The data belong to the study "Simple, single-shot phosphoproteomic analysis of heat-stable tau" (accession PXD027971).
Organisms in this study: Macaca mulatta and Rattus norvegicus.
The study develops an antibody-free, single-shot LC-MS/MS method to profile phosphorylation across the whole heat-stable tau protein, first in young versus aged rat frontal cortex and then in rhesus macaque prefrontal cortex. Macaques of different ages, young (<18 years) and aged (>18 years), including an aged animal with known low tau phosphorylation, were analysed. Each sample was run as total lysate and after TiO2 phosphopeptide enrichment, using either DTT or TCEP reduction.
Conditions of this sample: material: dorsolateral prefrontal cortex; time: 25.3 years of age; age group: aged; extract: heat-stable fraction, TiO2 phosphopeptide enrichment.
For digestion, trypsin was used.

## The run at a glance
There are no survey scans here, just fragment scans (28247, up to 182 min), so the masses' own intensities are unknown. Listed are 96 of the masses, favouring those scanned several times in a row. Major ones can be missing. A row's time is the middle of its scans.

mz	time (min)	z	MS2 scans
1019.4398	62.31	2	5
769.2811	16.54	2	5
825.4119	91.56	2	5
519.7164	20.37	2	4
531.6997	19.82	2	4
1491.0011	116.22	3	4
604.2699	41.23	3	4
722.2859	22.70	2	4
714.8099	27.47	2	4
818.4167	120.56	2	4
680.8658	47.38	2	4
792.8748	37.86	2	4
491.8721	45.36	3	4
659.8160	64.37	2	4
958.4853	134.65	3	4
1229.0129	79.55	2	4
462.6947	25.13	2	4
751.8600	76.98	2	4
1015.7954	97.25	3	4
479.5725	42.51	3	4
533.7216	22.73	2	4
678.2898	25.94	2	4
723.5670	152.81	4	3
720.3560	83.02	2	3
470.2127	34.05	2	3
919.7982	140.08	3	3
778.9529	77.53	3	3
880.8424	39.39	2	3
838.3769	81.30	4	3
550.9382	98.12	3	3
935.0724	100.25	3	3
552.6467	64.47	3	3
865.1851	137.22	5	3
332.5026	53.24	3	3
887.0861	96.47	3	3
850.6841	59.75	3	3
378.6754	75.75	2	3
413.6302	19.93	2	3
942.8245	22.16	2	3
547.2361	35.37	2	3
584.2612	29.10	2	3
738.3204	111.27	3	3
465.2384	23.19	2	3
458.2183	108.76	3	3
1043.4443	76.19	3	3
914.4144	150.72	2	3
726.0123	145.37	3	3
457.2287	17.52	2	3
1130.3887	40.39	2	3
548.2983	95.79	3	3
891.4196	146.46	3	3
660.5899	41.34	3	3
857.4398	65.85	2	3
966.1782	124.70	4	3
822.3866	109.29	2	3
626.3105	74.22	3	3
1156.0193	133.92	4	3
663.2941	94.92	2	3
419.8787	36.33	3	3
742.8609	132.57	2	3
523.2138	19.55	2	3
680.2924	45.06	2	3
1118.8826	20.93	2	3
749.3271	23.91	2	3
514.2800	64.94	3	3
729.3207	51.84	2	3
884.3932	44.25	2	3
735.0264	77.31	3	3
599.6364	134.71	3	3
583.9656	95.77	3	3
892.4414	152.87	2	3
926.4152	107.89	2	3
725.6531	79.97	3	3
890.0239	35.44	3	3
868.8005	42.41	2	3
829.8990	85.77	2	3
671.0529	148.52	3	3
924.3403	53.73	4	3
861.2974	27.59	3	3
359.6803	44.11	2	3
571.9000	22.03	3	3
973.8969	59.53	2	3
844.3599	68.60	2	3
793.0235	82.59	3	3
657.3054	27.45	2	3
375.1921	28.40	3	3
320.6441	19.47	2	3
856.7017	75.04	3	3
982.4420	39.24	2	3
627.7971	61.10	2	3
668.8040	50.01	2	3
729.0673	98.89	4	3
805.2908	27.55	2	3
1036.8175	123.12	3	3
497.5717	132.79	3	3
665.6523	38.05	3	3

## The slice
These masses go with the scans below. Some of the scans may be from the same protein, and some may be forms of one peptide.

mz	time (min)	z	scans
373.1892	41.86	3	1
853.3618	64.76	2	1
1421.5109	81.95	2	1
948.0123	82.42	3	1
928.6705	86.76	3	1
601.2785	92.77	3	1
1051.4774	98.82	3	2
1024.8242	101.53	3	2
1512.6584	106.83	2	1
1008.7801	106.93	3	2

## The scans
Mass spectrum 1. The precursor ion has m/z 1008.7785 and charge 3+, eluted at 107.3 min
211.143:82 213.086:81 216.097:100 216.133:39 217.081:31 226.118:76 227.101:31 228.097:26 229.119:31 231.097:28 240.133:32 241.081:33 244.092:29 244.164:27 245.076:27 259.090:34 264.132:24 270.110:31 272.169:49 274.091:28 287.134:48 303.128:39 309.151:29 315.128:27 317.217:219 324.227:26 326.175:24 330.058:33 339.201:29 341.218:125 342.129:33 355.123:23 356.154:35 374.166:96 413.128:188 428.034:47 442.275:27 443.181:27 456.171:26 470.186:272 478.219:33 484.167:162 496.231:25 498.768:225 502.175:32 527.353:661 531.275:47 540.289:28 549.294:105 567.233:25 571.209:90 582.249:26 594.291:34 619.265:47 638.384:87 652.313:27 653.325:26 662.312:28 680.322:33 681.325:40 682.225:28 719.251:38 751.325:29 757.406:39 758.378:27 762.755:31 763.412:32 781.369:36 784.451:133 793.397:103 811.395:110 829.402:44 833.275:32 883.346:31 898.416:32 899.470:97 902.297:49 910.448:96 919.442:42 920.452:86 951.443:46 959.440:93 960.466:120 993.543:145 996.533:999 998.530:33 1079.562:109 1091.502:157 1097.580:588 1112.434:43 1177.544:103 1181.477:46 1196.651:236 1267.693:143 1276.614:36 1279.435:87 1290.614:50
Fragment annotation: 211.143 (int. PL), 213.086 (int. PD), 216.097 (int. SQ), 217.081 (int. SE), 226.118 (int. QP), 231.097 (a2), 241.081 (b2-18), 244.092 (int. GDA), 245.076 (int. ED), 259.090 (b2), 287.134 (int. SQA), 303.128 (int. SSQ), 317.217 (y3), 324.227 (int. PIL), 339.201 (int. QPI), 342.129 (int. PDE), 374.166 (int. ASSQ), 413.128 (b4-18), 470.186 (int. PDEQ), 484.167 (b5-18), 498.768 (y9^2), 502.175 (b5), 527.353 (y5), 540.289 (y10-18^2), 549.294 (y10^2), 638.384 (y6-17), 680.322 (int. PDEQPI), 784.451 (y7), 833.275 (b8), 899.470 (y8), 902.297 (b9-98), 996.533 (y9), 1079.562 (y10-18), 1097.580 (y10), 1112.434 (b11-98), 1196.651 (y11), 1267.693 (y12), 1279.435 (b12-18)
Likeliest peptide: EEGDASEDS(ph)PLSSASSQAVTPDEQPILGK
Estimated confidence: favoured
Source protein: Ermin (ERMN, A0A1D5Q5I2), if the peptide is right

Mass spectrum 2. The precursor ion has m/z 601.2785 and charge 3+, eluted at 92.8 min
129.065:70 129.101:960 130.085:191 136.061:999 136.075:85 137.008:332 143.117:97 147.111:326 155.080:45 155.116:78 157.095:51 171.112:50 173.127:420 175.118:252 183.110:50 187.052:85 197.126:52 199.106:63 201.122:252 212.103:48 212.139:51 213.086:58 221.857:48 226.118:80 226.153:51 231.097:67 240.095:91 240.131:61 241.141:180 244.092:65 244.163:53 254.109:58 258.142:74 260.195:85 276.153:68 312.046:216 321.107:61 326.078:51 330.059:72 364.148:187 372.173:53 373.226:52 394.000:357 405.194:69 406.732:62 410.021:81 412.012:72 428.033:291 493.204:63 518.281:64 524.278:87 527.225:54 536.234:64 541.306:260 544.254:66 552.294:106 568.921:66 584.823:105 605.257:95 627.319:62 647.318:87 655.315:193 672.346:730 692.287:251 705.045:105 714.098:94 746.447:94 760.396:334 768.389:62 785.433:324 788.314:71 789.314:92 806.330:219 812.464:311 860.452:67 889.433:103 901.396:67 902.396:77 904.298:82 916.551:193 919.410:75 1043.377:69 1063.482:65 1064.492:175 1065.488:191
Fragment annotation: 129.101 (y1-18), 130.085 (y1-17), 147.111 (y1), 258.142 (y2-18), 276.153 (y2), 405.194 (y3), 524.278 (b5-17), 536.234 (y4), 541.306 (b5), 605.257 (y5-98), 655.315 (b6-17), 672.346 (b6), 692.287 (y6-98), 768.389 (b7-17), 785.433 (b7), 806.330 (y7-98), 904.298 (y7), 919.410 (y8-98)
Likeliest peptide: KLQGNMLLNSS(ph)MEEK
Estimated confidence: favoured
Not ruled out: KLQGNMLLNS(ph)SMEEK, outside chance
Source protein: Ermin (ERMN, A0A1D5Q5I2)

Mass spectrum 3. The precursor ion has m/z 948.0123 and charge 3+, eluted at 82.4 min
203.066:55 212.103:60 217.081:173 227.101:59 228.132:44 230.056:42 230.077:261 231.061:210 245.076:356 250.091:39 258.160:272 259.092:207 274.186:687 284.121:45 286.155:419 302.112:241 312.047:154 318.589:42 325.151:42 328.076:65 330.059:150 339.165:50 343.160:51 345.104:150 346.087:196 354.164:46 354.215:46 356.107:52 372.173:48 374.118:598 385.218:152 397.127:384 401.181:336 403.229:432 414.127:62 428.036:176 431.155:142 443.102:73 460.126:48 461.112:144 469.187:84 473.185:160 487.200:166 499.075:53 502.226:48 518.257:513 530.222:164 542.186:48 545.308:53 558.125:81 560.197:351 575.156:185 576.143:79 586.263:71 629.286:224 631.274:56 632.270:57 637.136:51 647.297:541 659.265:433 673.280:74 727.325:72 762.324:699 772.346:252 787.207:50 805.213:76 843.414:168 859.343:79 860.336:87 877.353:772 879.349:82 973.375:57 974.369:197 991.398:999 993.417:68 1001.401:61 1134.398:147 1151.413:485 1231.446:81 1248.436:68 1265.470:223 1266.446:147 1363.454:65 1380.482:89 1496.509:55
Fragment annotation: 203.066 (int. DD-28), 217.081 (int. DE-28), 228.132 (int. IN), 230.077 (int. ND), 231.061 (int. DD), 245.076 (int. DE), 258.160 (a2), 259.092 (int. EE), 274.186 (y2), 286.155 (b2), 302.112 (int. WD), 343.160 (int. IND), 345.104 (int. NDD), 346.087 (int. DDD), 354.164 (int. EEI-18), 356.107 (int. DEE-18), 372.173 (int. EEI), 374.118 (int. DEE), 385.218 (y3-18), 401.181 (b3), 403.229 (y3), 431.155 (int. WDE), 460.126 (int. NDDD), 461.112 (int. DDDD), 473.185 (int. EDEV), 487.200 (y8-18^2), 502.226 (a4), 518.257 (y4), 530.222 (b4), 560.197 (int. WDEE), 629.286 (y5-18), 631.274 (a5), 647.297 (y5), 659.265 (b5), 762.324 (y6), 772.346 (b6), 859.343 (y7-18), 860.336 (y7-17), 877.353 (y7), 973.375 (y8-18), 974.369 (y8-17), 991.398 (y8), 1134.398 (y9-17), 1151.413 (y9), 1248.436 (y10-17), 1265.470 (y10), 1363.454 (y11-17), 1380.482 (y11)
Likeliest peptide: VWDEEINDDDDDDNC(cam)NDDEDEVR as its M+1 isotope
Estimated confidence: probable
Source protein: Ermin (ERMN, A0A1D5Q5I2)

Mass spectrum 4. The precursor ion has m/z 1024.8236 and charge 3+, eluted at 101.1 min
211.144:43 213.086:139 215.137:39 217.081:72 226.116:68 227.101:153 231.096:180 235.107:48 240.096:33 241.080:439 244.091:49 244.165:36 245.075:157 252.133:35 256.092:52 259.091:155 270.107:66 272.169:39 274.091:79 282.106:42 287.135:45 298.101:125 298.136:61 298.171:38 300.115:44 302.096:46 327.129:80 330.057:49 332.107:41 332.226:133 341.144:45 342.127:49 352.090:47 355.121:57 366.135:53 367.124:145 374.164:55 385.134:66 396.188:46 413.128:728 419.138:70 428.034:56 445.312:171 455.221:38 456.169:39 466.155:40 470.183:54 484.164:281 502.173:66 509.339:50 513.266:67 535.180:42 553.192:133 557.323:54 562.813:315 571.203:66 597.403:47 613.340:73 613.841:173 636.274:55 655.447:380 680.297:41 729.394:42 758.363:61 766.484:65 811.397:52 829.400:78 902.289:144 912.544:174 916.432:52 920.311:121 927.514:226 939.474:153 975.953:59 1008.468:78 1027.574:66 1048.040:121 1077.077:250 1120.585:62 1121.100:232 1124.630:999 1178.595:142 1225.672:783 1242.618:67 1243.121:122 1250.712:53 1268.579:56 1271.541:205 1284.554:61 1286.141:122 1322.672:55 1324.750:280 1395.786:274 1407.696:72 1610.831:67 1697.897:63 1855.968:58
Fragment annotation: 211.144 (int. PL), 213.086 (int. PD), 217.081 (int. SE), 226.116 (int. QP), 231.096 (a2), 241.080 (b2-18), 244.091 (int. GDA), 245.075 (int. ED), 259.091 (b2), 282.106 (int. DSP-18), 287.135 (int. SQA), 298.101 (b3-18), 300.115 (int. DSP), 302.096 (int. EGD), 332.107 (int. SED), 332.226 (y3), 342.127 (int. PDE), 374.164 (int. ASSQ), 413.128 (b4-18), 419.138 (int. SEDS), 445.312 (y4), 470.183 (int. PDEQ), 484.164 (b5-18), 502.173 (b5), 509.339 (int. PILGK), 562.813 (y10^2), 571.203 (b6-18), 613.340 (y11^2), 655.447 (y6), 766.484 (y7-17), 902.289 (b9-18), 912.544 (y8), 920.311 (b9), 1027.574 (y9), 1077.077 (y21^2), 1120.585 (y22^2), 1124.630 (y10), 1225.672 (y11), 1242.618 (y24^2), 1243.121 (y24^2 M+1), 1286.141 (y25^2), 1324.750 (y12), 1395.786 (y13), 1407.696 (y28^2), 1697.897 (y16), 1855.968 (y18)
Likeliest peptide: EEGDASEDSPLSSASSQAVTPDEQPILGKK
Estimated confidence: secure
Source protein: Ermin (ERMN, A0A1D5Q5I2)

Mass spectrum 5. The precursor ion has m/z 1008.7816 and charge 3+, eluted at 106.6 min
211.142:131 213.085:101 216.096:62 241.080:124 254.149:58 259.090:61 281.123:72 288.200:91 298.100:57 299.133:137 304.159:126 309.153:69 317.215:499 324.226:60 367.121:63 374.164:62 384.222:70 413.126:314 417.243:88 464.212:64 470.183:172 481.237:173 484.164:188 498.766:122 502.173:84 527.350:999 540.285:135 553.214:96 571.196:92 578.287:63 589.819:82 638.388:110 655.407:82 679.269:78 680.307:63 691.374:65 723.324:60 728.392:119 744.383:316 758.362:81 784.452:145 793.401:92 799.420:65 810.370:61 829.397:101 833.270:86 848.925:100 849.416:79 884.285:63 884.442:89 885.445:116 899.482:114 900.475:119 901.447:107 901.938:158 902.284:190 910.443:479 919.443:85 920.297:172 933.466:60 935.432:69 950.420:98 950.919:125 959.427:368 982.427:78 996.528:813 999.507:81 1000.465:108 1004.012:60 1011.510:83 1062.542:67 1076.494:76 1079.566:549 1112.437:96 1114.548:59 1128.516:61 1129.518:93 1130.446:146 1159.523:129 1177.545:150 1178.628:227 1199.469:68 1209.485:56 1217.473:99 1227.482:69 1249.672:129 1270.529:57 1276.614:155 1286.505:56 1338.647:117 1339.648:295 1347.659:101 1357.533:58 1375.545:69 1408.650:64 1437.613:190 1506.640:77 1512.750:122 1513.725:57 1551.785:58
Relative to scan 4, the neutral mass is about 48.13 Da lighter. Shared peaks include scan 4's b2, b5 and b9. Moved by the same mass: that scan's y11 to 1177.545 (y10 here), y12 to 1276.614 (y11 here), y13 to 1347.659 (y12 here).
Fragment annotation: 211.142 (int. PL), 213.085 (int. PD), 216.096 (int. SQ), 241.080 (b2-18), 259.090 (b2), 298.100 (b3-18), 317.215 (y3), 324.226 (int. PIL), 374.164 (int. ASSQ), 384.222 (y7-17^2), 413.126 (b4-18), 470.183 (int. PDEQ), 484.164 (b5-18), 498.766 (y9^2), 502.173 (b5), 527.350 (y5), 540.285 (y10-98^2), 571.196 (b6-18), 589.819 (y11-98^2), 638.388 (y6-17), 655.407 (y6), 784.452 (y7), 833.270 (b8), 899.482 (y8), 902.284 (b9-18), 920.297 (b9), 996.528 (y9), 1004.012 (y20-98^2), 1079.566 (y10-98), 1112.437 (b11-18), 1130.446 (b11), 1159.523 (y10-18), 1177.545 (y10), 1178.628 (y11-98), 1199.469 (b12-18), 1217.473 (b12), 1249.672 (y12-98), 1276.614 (y11), 1286.505 (b13-18), 1347.659 (y12), 1357.533 (b14-18), 1375.545 (b14), 1551.785 (y15-98)
Likeliest peptide: EEGDASEDSPLSSASSQAVT(ph)PDEQPILGK
Estimated confidence: secure
Source protein: Ermin (ERMN, A0A1D5Q5I2)

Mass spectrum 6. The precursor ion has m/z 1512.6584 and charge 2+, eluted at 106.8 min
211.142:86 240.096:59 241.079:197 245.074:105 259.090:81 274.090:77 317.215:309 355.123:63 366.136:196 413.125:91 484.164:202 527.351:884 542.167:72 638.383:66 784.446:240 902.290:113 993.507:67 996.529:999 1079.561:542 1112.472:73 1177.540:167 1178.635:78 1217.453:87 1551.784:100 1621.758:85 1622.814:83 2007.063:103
The same neutral mass as scan 5, at another charge and at about the same time. Shared peaks include scan 5's b2, y3, y5, y7, y9 and y10.
Fragment annotation: 211.142 (int. PL), 241.079 (b2-18), 245.074 (int. ED), 259.090 (b2), 317.215 (y3), 413.125 (b4-18), 484.164 (b5-18), 527.351 (y5), 638.383 (y6-17), 784.446 (y7), 902.290 (b9-18), 996.529 (y9), 1079.561 (y10-98), 1177.540 (y10), 1178.635 (y11-98), 1551.784 (y15-98), 1622.814 (y16-98)
Likeliest peptide: EEGDASEDSPLSSASSQAVT(ph)PDEQPILGK
Estimated confidence: probable
Source protein: Ermin (ERMN, A0A1D5Q5I2)

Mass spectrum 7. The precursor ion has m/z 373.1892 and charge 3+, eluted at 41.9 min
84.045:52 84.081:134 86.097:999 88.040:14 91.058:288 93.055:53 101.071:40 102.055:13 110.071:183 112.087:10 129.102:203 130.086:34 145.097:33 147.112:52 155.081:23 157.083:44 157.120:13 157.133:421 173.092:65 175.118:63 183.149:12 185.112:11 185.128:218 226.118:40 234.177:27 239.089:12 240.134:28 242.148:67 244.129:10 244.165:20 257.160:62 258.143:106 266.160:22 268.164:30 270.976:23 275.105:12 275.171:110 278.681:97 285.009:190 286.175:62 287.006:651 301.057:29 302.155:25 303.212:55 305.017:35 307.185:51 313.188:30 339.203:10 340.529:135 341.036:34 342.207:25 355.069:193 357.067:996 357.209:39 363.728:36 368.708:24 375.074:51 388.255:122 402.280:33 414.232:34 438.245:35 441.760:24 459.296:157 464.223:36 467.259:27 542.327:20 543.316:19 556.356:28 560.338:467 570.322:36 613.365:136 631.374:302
Fragment annotation: 84.045 (imm. E-18), 84.081 (imm. K-17), 102.055 (imm. E), 110.071 (imm. H), 112.087 (imm. R-17), 175.118 (y1), 266.160 (b2), 278.681 (y5^2), 303.212 (y2), 313.188 (y6-98^2), 340.529 (prec-98^3), 402.280 (y3), 441.760 (y8-98^2), 459.296 (y4), 464.223 (b4-98), 556.356 (y5)
Likeliest peptide: HKES(ph)PGVKR
Estimated confidence: probable
Source protein: Protocadherin-19 (PCDH19, F7FX79)

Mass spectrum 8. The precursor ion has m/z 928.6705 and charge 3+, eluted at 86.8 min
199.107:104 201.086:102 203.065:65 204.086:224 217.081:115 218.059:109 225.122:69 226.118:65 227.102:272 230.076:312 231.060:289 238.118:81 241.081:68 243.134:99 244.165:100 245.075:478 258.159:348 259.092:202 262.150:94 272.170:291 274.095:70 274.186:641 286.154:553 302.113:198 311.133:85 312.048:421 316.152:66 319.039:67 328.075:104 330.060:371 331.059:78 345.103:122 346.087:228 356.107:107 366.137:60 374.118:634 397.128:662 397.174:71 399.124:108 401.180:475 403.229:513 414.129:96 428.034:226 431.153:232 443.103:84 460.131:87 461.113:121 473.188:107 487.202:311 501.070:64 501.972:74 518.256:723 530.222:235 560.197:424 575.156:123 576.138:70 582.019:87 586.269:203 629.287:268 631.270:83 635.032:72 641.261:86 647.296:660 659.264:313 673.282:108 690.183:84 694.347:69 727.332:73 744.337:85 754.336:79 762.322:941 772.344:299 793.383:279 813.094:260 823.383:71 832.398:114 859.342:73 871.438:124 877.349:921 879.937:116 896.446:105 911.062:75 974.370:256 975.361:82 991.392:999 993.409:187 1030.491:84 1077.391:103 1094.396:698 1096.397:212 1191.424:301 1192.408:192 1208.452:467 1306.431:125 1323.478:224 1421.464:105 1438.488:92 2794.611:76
Fragment annotation: 203.065 (int. DD-28), 217.081 (int. DE-28), 218.059 (int. NC), 225.122 (int. EI-18), 230.076 (int. ND), 231.060 (int. DD), 241.081 (int. EE-18), 243.134 (int. EI), 245.075 (int. DE), 258.159 (a2), 259.092 (int. EE), 274.186 (y2), 286.154 (b2), 302.113 (int. WD), 345.103 (int. NDD), 346.087 (int. DDD), 356.107 (int. DEE-18), 374.118 (int. DEE), 401.180 (b3), 403.229 (y3), 431.153 (int. WDE), 460.131 (int. NDDD), 461.113 (int. DDDD), 473.188 (int. EDEV), 487.202 (int. DEEI), 518.256 (y4), 530.222 (b4), 560.197 (int. WDEE), 629.287 (y5-18), 631.270 (a5), 647.296 (y5), 659.264 (b5), 754.336 (b6-18), 762.322 (y6), 772.344 (b6), 859.342 (y7-18), 877.349 (y7), 974.370 (y8-17), 991.392 (y8), 1094.396 (y9), 1191.424 (y10-17), 1192.408 (y20^2), 1208.452 (y10), 1306.431 (y11-17), 1323.478 (y11), 1421.464 (y12-17), 1438.488 (y12)
Likeliest peptide: VWDEEINDDDDDDNCNDDEDEVR
Estimated confidence: secure
Source protein: Ermin (ERMN, A0A1D5Q5I2)

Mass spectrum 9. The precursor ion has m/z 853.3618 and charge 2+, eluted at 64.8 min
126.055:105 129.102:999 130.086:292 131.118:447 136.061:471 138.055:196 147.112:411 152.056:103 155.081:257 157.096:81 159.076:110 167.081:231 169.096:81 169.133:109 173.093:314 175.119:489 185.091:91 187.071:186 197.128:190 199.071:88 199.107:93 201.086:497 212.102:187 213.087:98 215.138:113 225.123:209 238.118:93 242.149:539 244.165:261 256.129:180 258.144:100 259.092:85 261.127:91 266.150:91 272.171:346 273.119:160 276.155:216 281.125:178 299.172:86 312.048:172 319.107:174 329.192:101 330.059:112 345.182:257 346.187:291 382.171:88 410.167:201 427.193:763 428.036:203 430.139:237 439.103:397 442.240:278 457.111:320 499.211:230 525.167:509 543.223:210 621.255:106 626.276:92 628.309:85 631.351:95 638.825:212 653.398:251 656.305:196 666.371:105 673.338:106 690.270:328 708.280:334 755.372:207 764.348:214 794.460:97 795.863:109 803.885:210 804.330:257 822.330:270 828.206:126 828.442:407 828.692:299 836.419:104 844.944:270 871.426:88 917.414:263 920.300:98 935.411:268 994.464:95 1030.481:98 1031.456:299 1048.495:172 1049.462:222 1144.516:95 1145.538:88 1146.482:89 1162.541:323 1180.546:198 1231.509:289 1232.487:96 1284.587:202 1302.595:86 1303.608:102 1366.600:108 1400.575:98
Fragment annotation: 129.102 (y1-18), 130.086 (y1-17), 147.112 (y1), 225.123 (b2-17), 242.149 (b2), 258.144 (y2-18), 276.155 (y2), 299.172 (b3), 543.223 (b5-17), 621.255 (y5-98), 656.305 (b6-17), 673.338 (b6), 708.280 (y6-98), 822.330 (y7-98), 920.300 (y7), 935.411 (y8-98), 1048.495 (y9-98), 1146.482 (y9), 1366.600 (y12-98), 1400.575 (y12-64)
Likeliest peptide: LQGNM(ox)LLNSS(ph)M(ox)EEK
Estimated confidence: favoured
Not ruled out: LQGNM(ox)LLNS(ph)SM(ox)EEK, outside chance
Source protein: Ermin (ERMN, A0A1D5Q5I2)

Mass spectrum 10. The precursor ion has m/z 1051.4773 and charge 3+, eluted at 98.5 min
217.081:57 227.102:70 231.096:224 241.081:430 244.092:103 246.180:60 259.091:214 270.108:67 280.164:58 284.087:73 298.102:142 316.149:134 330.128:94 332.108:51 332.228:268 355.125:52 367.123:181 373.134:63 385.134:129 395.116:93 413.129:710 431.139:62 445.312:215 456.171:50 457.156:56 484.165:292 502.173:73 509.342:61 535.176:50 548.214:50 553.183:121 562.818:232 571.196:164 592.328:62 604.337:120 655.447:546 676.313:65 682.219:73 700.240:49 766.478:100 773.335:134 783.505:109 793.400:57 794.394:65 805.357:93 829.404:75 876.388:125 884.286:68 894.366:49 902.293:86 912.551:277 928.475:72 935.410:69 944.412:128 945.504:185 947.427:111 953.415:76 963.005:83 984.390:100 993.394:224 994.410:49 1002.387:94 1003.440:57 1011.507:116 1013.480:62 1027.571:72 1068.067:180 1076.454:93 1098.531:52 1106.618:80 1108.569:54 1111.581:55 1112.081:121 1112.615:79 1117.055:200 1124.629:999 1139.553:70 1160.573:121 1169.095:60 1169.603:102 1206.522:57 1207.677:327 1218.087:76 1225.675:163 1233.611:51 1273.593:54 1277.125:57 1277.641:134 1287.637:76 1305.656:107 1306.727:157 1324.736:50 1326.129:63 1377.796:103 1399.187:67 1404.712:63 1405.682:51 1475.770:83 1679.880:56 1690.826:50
Compared with scan 4, the neutral mass is about 79.96 Da heavier. Shared peaks include scan 4's b5, y3, y4, y6, y8, y9, y10 and y10^2. Moved by the same mass, divided by the ion's charge: that scan's y11 to 1305.656, y12 to 1404.712, y21^2 to 1117.055, y22^2 to 1160.573, y25^2 to 1326.129.
Fragment annotation: 217.081 (int. SE), 231.096 (a2), 241.081 (b2-18), 244.092 (int. GDA), 259.091 (b2), 298.102 (b3-18), 332.108 (int. SED), 332.228 (y3), 355.125 (int. DEQ-18), 373.134 (int. DEQ), 413.129 (b4-18), 431.139 (b4), 445.312 (y4), 484.165 (b5-18), 502.173 (b5), 509.342 (int. PILGK), 562.818 (y10^2), 571.196 (b6-18), 604.337 (y11-98^2), 655.447 (y6), 700.240 (b7-18), 766.478 (y7-17), 783.505 (y7), 793.400 (y14-18^2), 902.293 (b9-18), 912.551 (y8), 963.005 (y19-98^2), 1027.571 (y9), 1068.067 (y21-98^2), 1106.618 (y10-18), 1111.581 (y22-98^2), 1112.081 (y22-98^2 M+1), 1117.055 (y21^2), 1124.629 (y10), 1160.573 (y22^2), 1169.095 (y23-98^2), 1169.603 (y23-98^2 M+1), 1207.677 (y11-98), 1218.087 (y23^2), 1233.611 (y24-98^2), 1273.593 (y24-18^2), 1277.125 (y25-98^2), 1287.637 (y11-18), 1305.656 (y11), 1306.727 (y12-98), 1326.129 (y25^2), 1404.712 (y12), 1679.880 (y16-98), 1690.826 (y15)
Likeliest peptide: EEGDASEDSPLSSASSQAVT(ph)PDEQPILGKK
Estimated confidence: probable
Source protein: Ermin (ERMN, A0A1D5Q5I2)

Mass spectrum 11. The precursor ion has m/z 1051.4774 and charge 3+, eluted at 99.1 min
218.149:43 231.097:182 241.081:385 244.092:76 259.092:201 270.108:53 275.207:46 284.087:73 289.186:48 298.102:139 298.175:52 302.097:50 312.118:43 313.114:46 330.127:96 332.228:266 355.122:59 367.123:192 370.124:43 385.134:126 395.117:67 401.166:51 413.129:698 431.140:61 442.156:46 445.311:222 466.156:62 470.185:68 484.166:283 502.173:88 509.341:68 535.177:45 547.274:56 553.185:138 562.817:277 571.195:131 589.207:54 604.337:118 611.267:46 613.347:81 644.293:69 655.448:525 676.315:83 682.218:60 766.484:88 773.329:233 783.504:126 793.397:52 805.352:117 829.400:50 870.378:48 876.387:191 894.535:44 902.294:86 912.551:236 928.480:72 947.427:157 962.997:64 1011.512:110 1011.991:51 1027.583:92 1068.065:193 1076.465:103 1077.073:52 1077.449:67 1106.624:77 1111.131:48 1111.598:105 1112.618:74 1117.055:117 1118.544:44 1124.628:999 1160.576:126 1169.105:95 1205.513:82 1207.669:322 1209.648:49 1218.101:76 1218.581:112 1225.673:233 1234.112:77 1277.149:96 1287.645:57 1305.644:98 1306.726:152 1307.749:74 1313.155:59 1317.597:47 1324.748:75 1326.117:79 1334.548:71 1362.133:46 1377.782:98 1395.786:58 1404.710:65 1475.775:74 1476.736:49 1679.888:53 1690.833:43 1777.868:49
The same precursor as scan 10. Recurring here: scan 10's y10, y10^2, y11, y12, y15, y21^2, y22^2 and y25^2.
Fragment annotation: 231.097 (a2), 241.081 (b2-18), 244.092 (int. GDA), 259.092 (b2), 275.207 (y2), 284.087 (int. EGD-18), 298.102 (b3-18), 298.175 (int. SPL), 302.097 (int. EGD), 332.228 (y3), 413.129 (b4-18), 431.140 (b4), 445.311 (y4), 470.185 (int. PDEQ), 484.166 (b5-18), 502.173 (b5), 509.341 (int. PILGK), 562.817 (y10^2), 571.195 (b6-18), 589.207 (b6), 604.337 (y11-98^2), 655.448 (y6), 766.484 (y7-17), 783.504 (y7), 793.397 (y14-18^2), 894.535 (y8-18), 902.294 (b9-18), 912.551 (y8), 962.997 (y19-98^2), 1011.991 (y19^2), 1027.583 (y9), 1068.065 (y21-98^2), 1106.624 (y10-18), 1117.055 (y21^2), 1124.628 (y10), 1160.576 (y22^2), 1169.105 (y23-98^2), 1207.669 (y11-98), 1305.644 (y11), 1306.726 (y12-98), 1317.597 (y25-17^2), 1326.117 (y25^2), 1377.782 (y13-98), 1404.710 (y12), 1679.888 (y16-98), 1690.833 (y15), 1777.868 (y16)
Likeliest peptide: EEGDASEDSPLSSASSQAVT(ph)PDEQPILGKK
Estimated confidence: favoured
Not ruled out: EEGDASEDSPLSSASS(ph)QAVTPDEQPILGKK, outside chance; EEGDASEDSPLSSAS(ph)SQAVTPDEQPILGKK, outside chance
Source protein: Ermin (ERMN, A0A1D5Q5I2)

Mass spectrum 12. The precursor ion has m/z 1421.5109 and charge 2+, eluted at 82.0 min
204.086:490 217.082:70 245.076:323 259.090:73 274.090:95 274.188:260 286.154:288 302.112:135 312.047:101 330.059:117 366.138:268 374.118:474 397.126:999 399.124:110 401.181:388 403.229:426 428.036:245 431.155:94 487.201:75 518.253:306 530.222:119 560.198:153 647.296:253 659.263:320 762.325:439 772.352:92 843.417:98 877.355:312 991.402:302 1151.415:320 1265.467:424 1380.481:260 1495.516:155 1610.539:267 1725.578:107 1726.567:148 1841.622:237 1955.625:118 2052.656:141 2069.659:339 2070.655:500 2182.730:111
Fragment annotation: 217.082 (int. DE-28), 245.076 (int. DE), 259.090 (int. EE), 274.188 (y2), 286.154 (b2), 302.112 (int. WD), 374.118 (int. DEE), 401.181 (b3), 403.229 (y3), 431.155 (int. WDE), 487.201 (int. DEEI), 518.253 (y4), 530.222 (b4), 560.198 (int. WDEE), 647.296 (y5), 659.263 (b5), 762.325 (y6), 772.352 (b6), 877.355 (y7), 991.402 (y8), 1151.415 (y9), 1265.467 (y10), 1380.481 (y11), 1495.516 (y12), 1610.539 (y13), 1725.578 (y14), 1726.567 (y14 M+1), 1955.625 (y16), 2052.656 (y17-17), 2069.659 (y17), 2070.655 (y17 M+1), 2182.730 (y18)
Likeliest peptide: VWDEEINDDDDDDNC(cam)NDDEDEVR as its M+1 isotope
Estimated confidence: probable
Not ruled out: VWDEEIN(deam)DDDDDDNC(cam)NDDEDEVR, outside chance
Source protein: Ermin (ERMN, A0A1D5Q5I2)

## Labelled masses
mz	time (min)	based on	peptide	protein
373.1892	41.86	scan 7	HKES(ph)PGVKR	PCDH19
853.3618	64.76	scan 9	LQGNM(ox)LLNSS(ph)M(ox)EEK (site uncertain)	ERMN
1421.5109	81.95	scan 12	VWDEEINDDDDDDNC(cam)NDDEDEVR as its M+1 isotope	ERMN
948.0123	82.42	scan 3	VWDEEINDDDDDDNC(cam)NDDEDEVR as its M+1 isotope	ERMN
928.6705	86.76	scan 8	VWDEEINDDDDDDNCNDDEDEVR	ERMN
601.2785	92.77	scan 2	KLQGNMLLNSS(ph)MEEK (site uncertain)	ERMN
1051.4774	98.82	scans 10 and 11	EEGDASEDSPLSSASSQAVT(ph)PDEQPILGKK	ERMN
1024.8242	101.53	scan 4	EEGDASEDSPLSSASSQAVTPDEQPILGKK	ERMN
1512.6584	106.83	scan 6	EEGDASEDSPLSSASSQAVT(ph)PDEQPILGK	ERMN
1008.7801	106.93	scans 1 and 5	EEGDASEDSPLSSASSQAVT(ph)PDEQPILGK	ERMN

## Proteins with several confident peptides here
- Scans 2, 3, 4, 5, 6, 8, 9, 10, 11 and 12: 5 peptides of Ermin (ERMN, A0A1D5Q5I2). These scans cover residues 99-113, 216-238 and 254-283 of its 320 residues. Scan 1 may belong here too.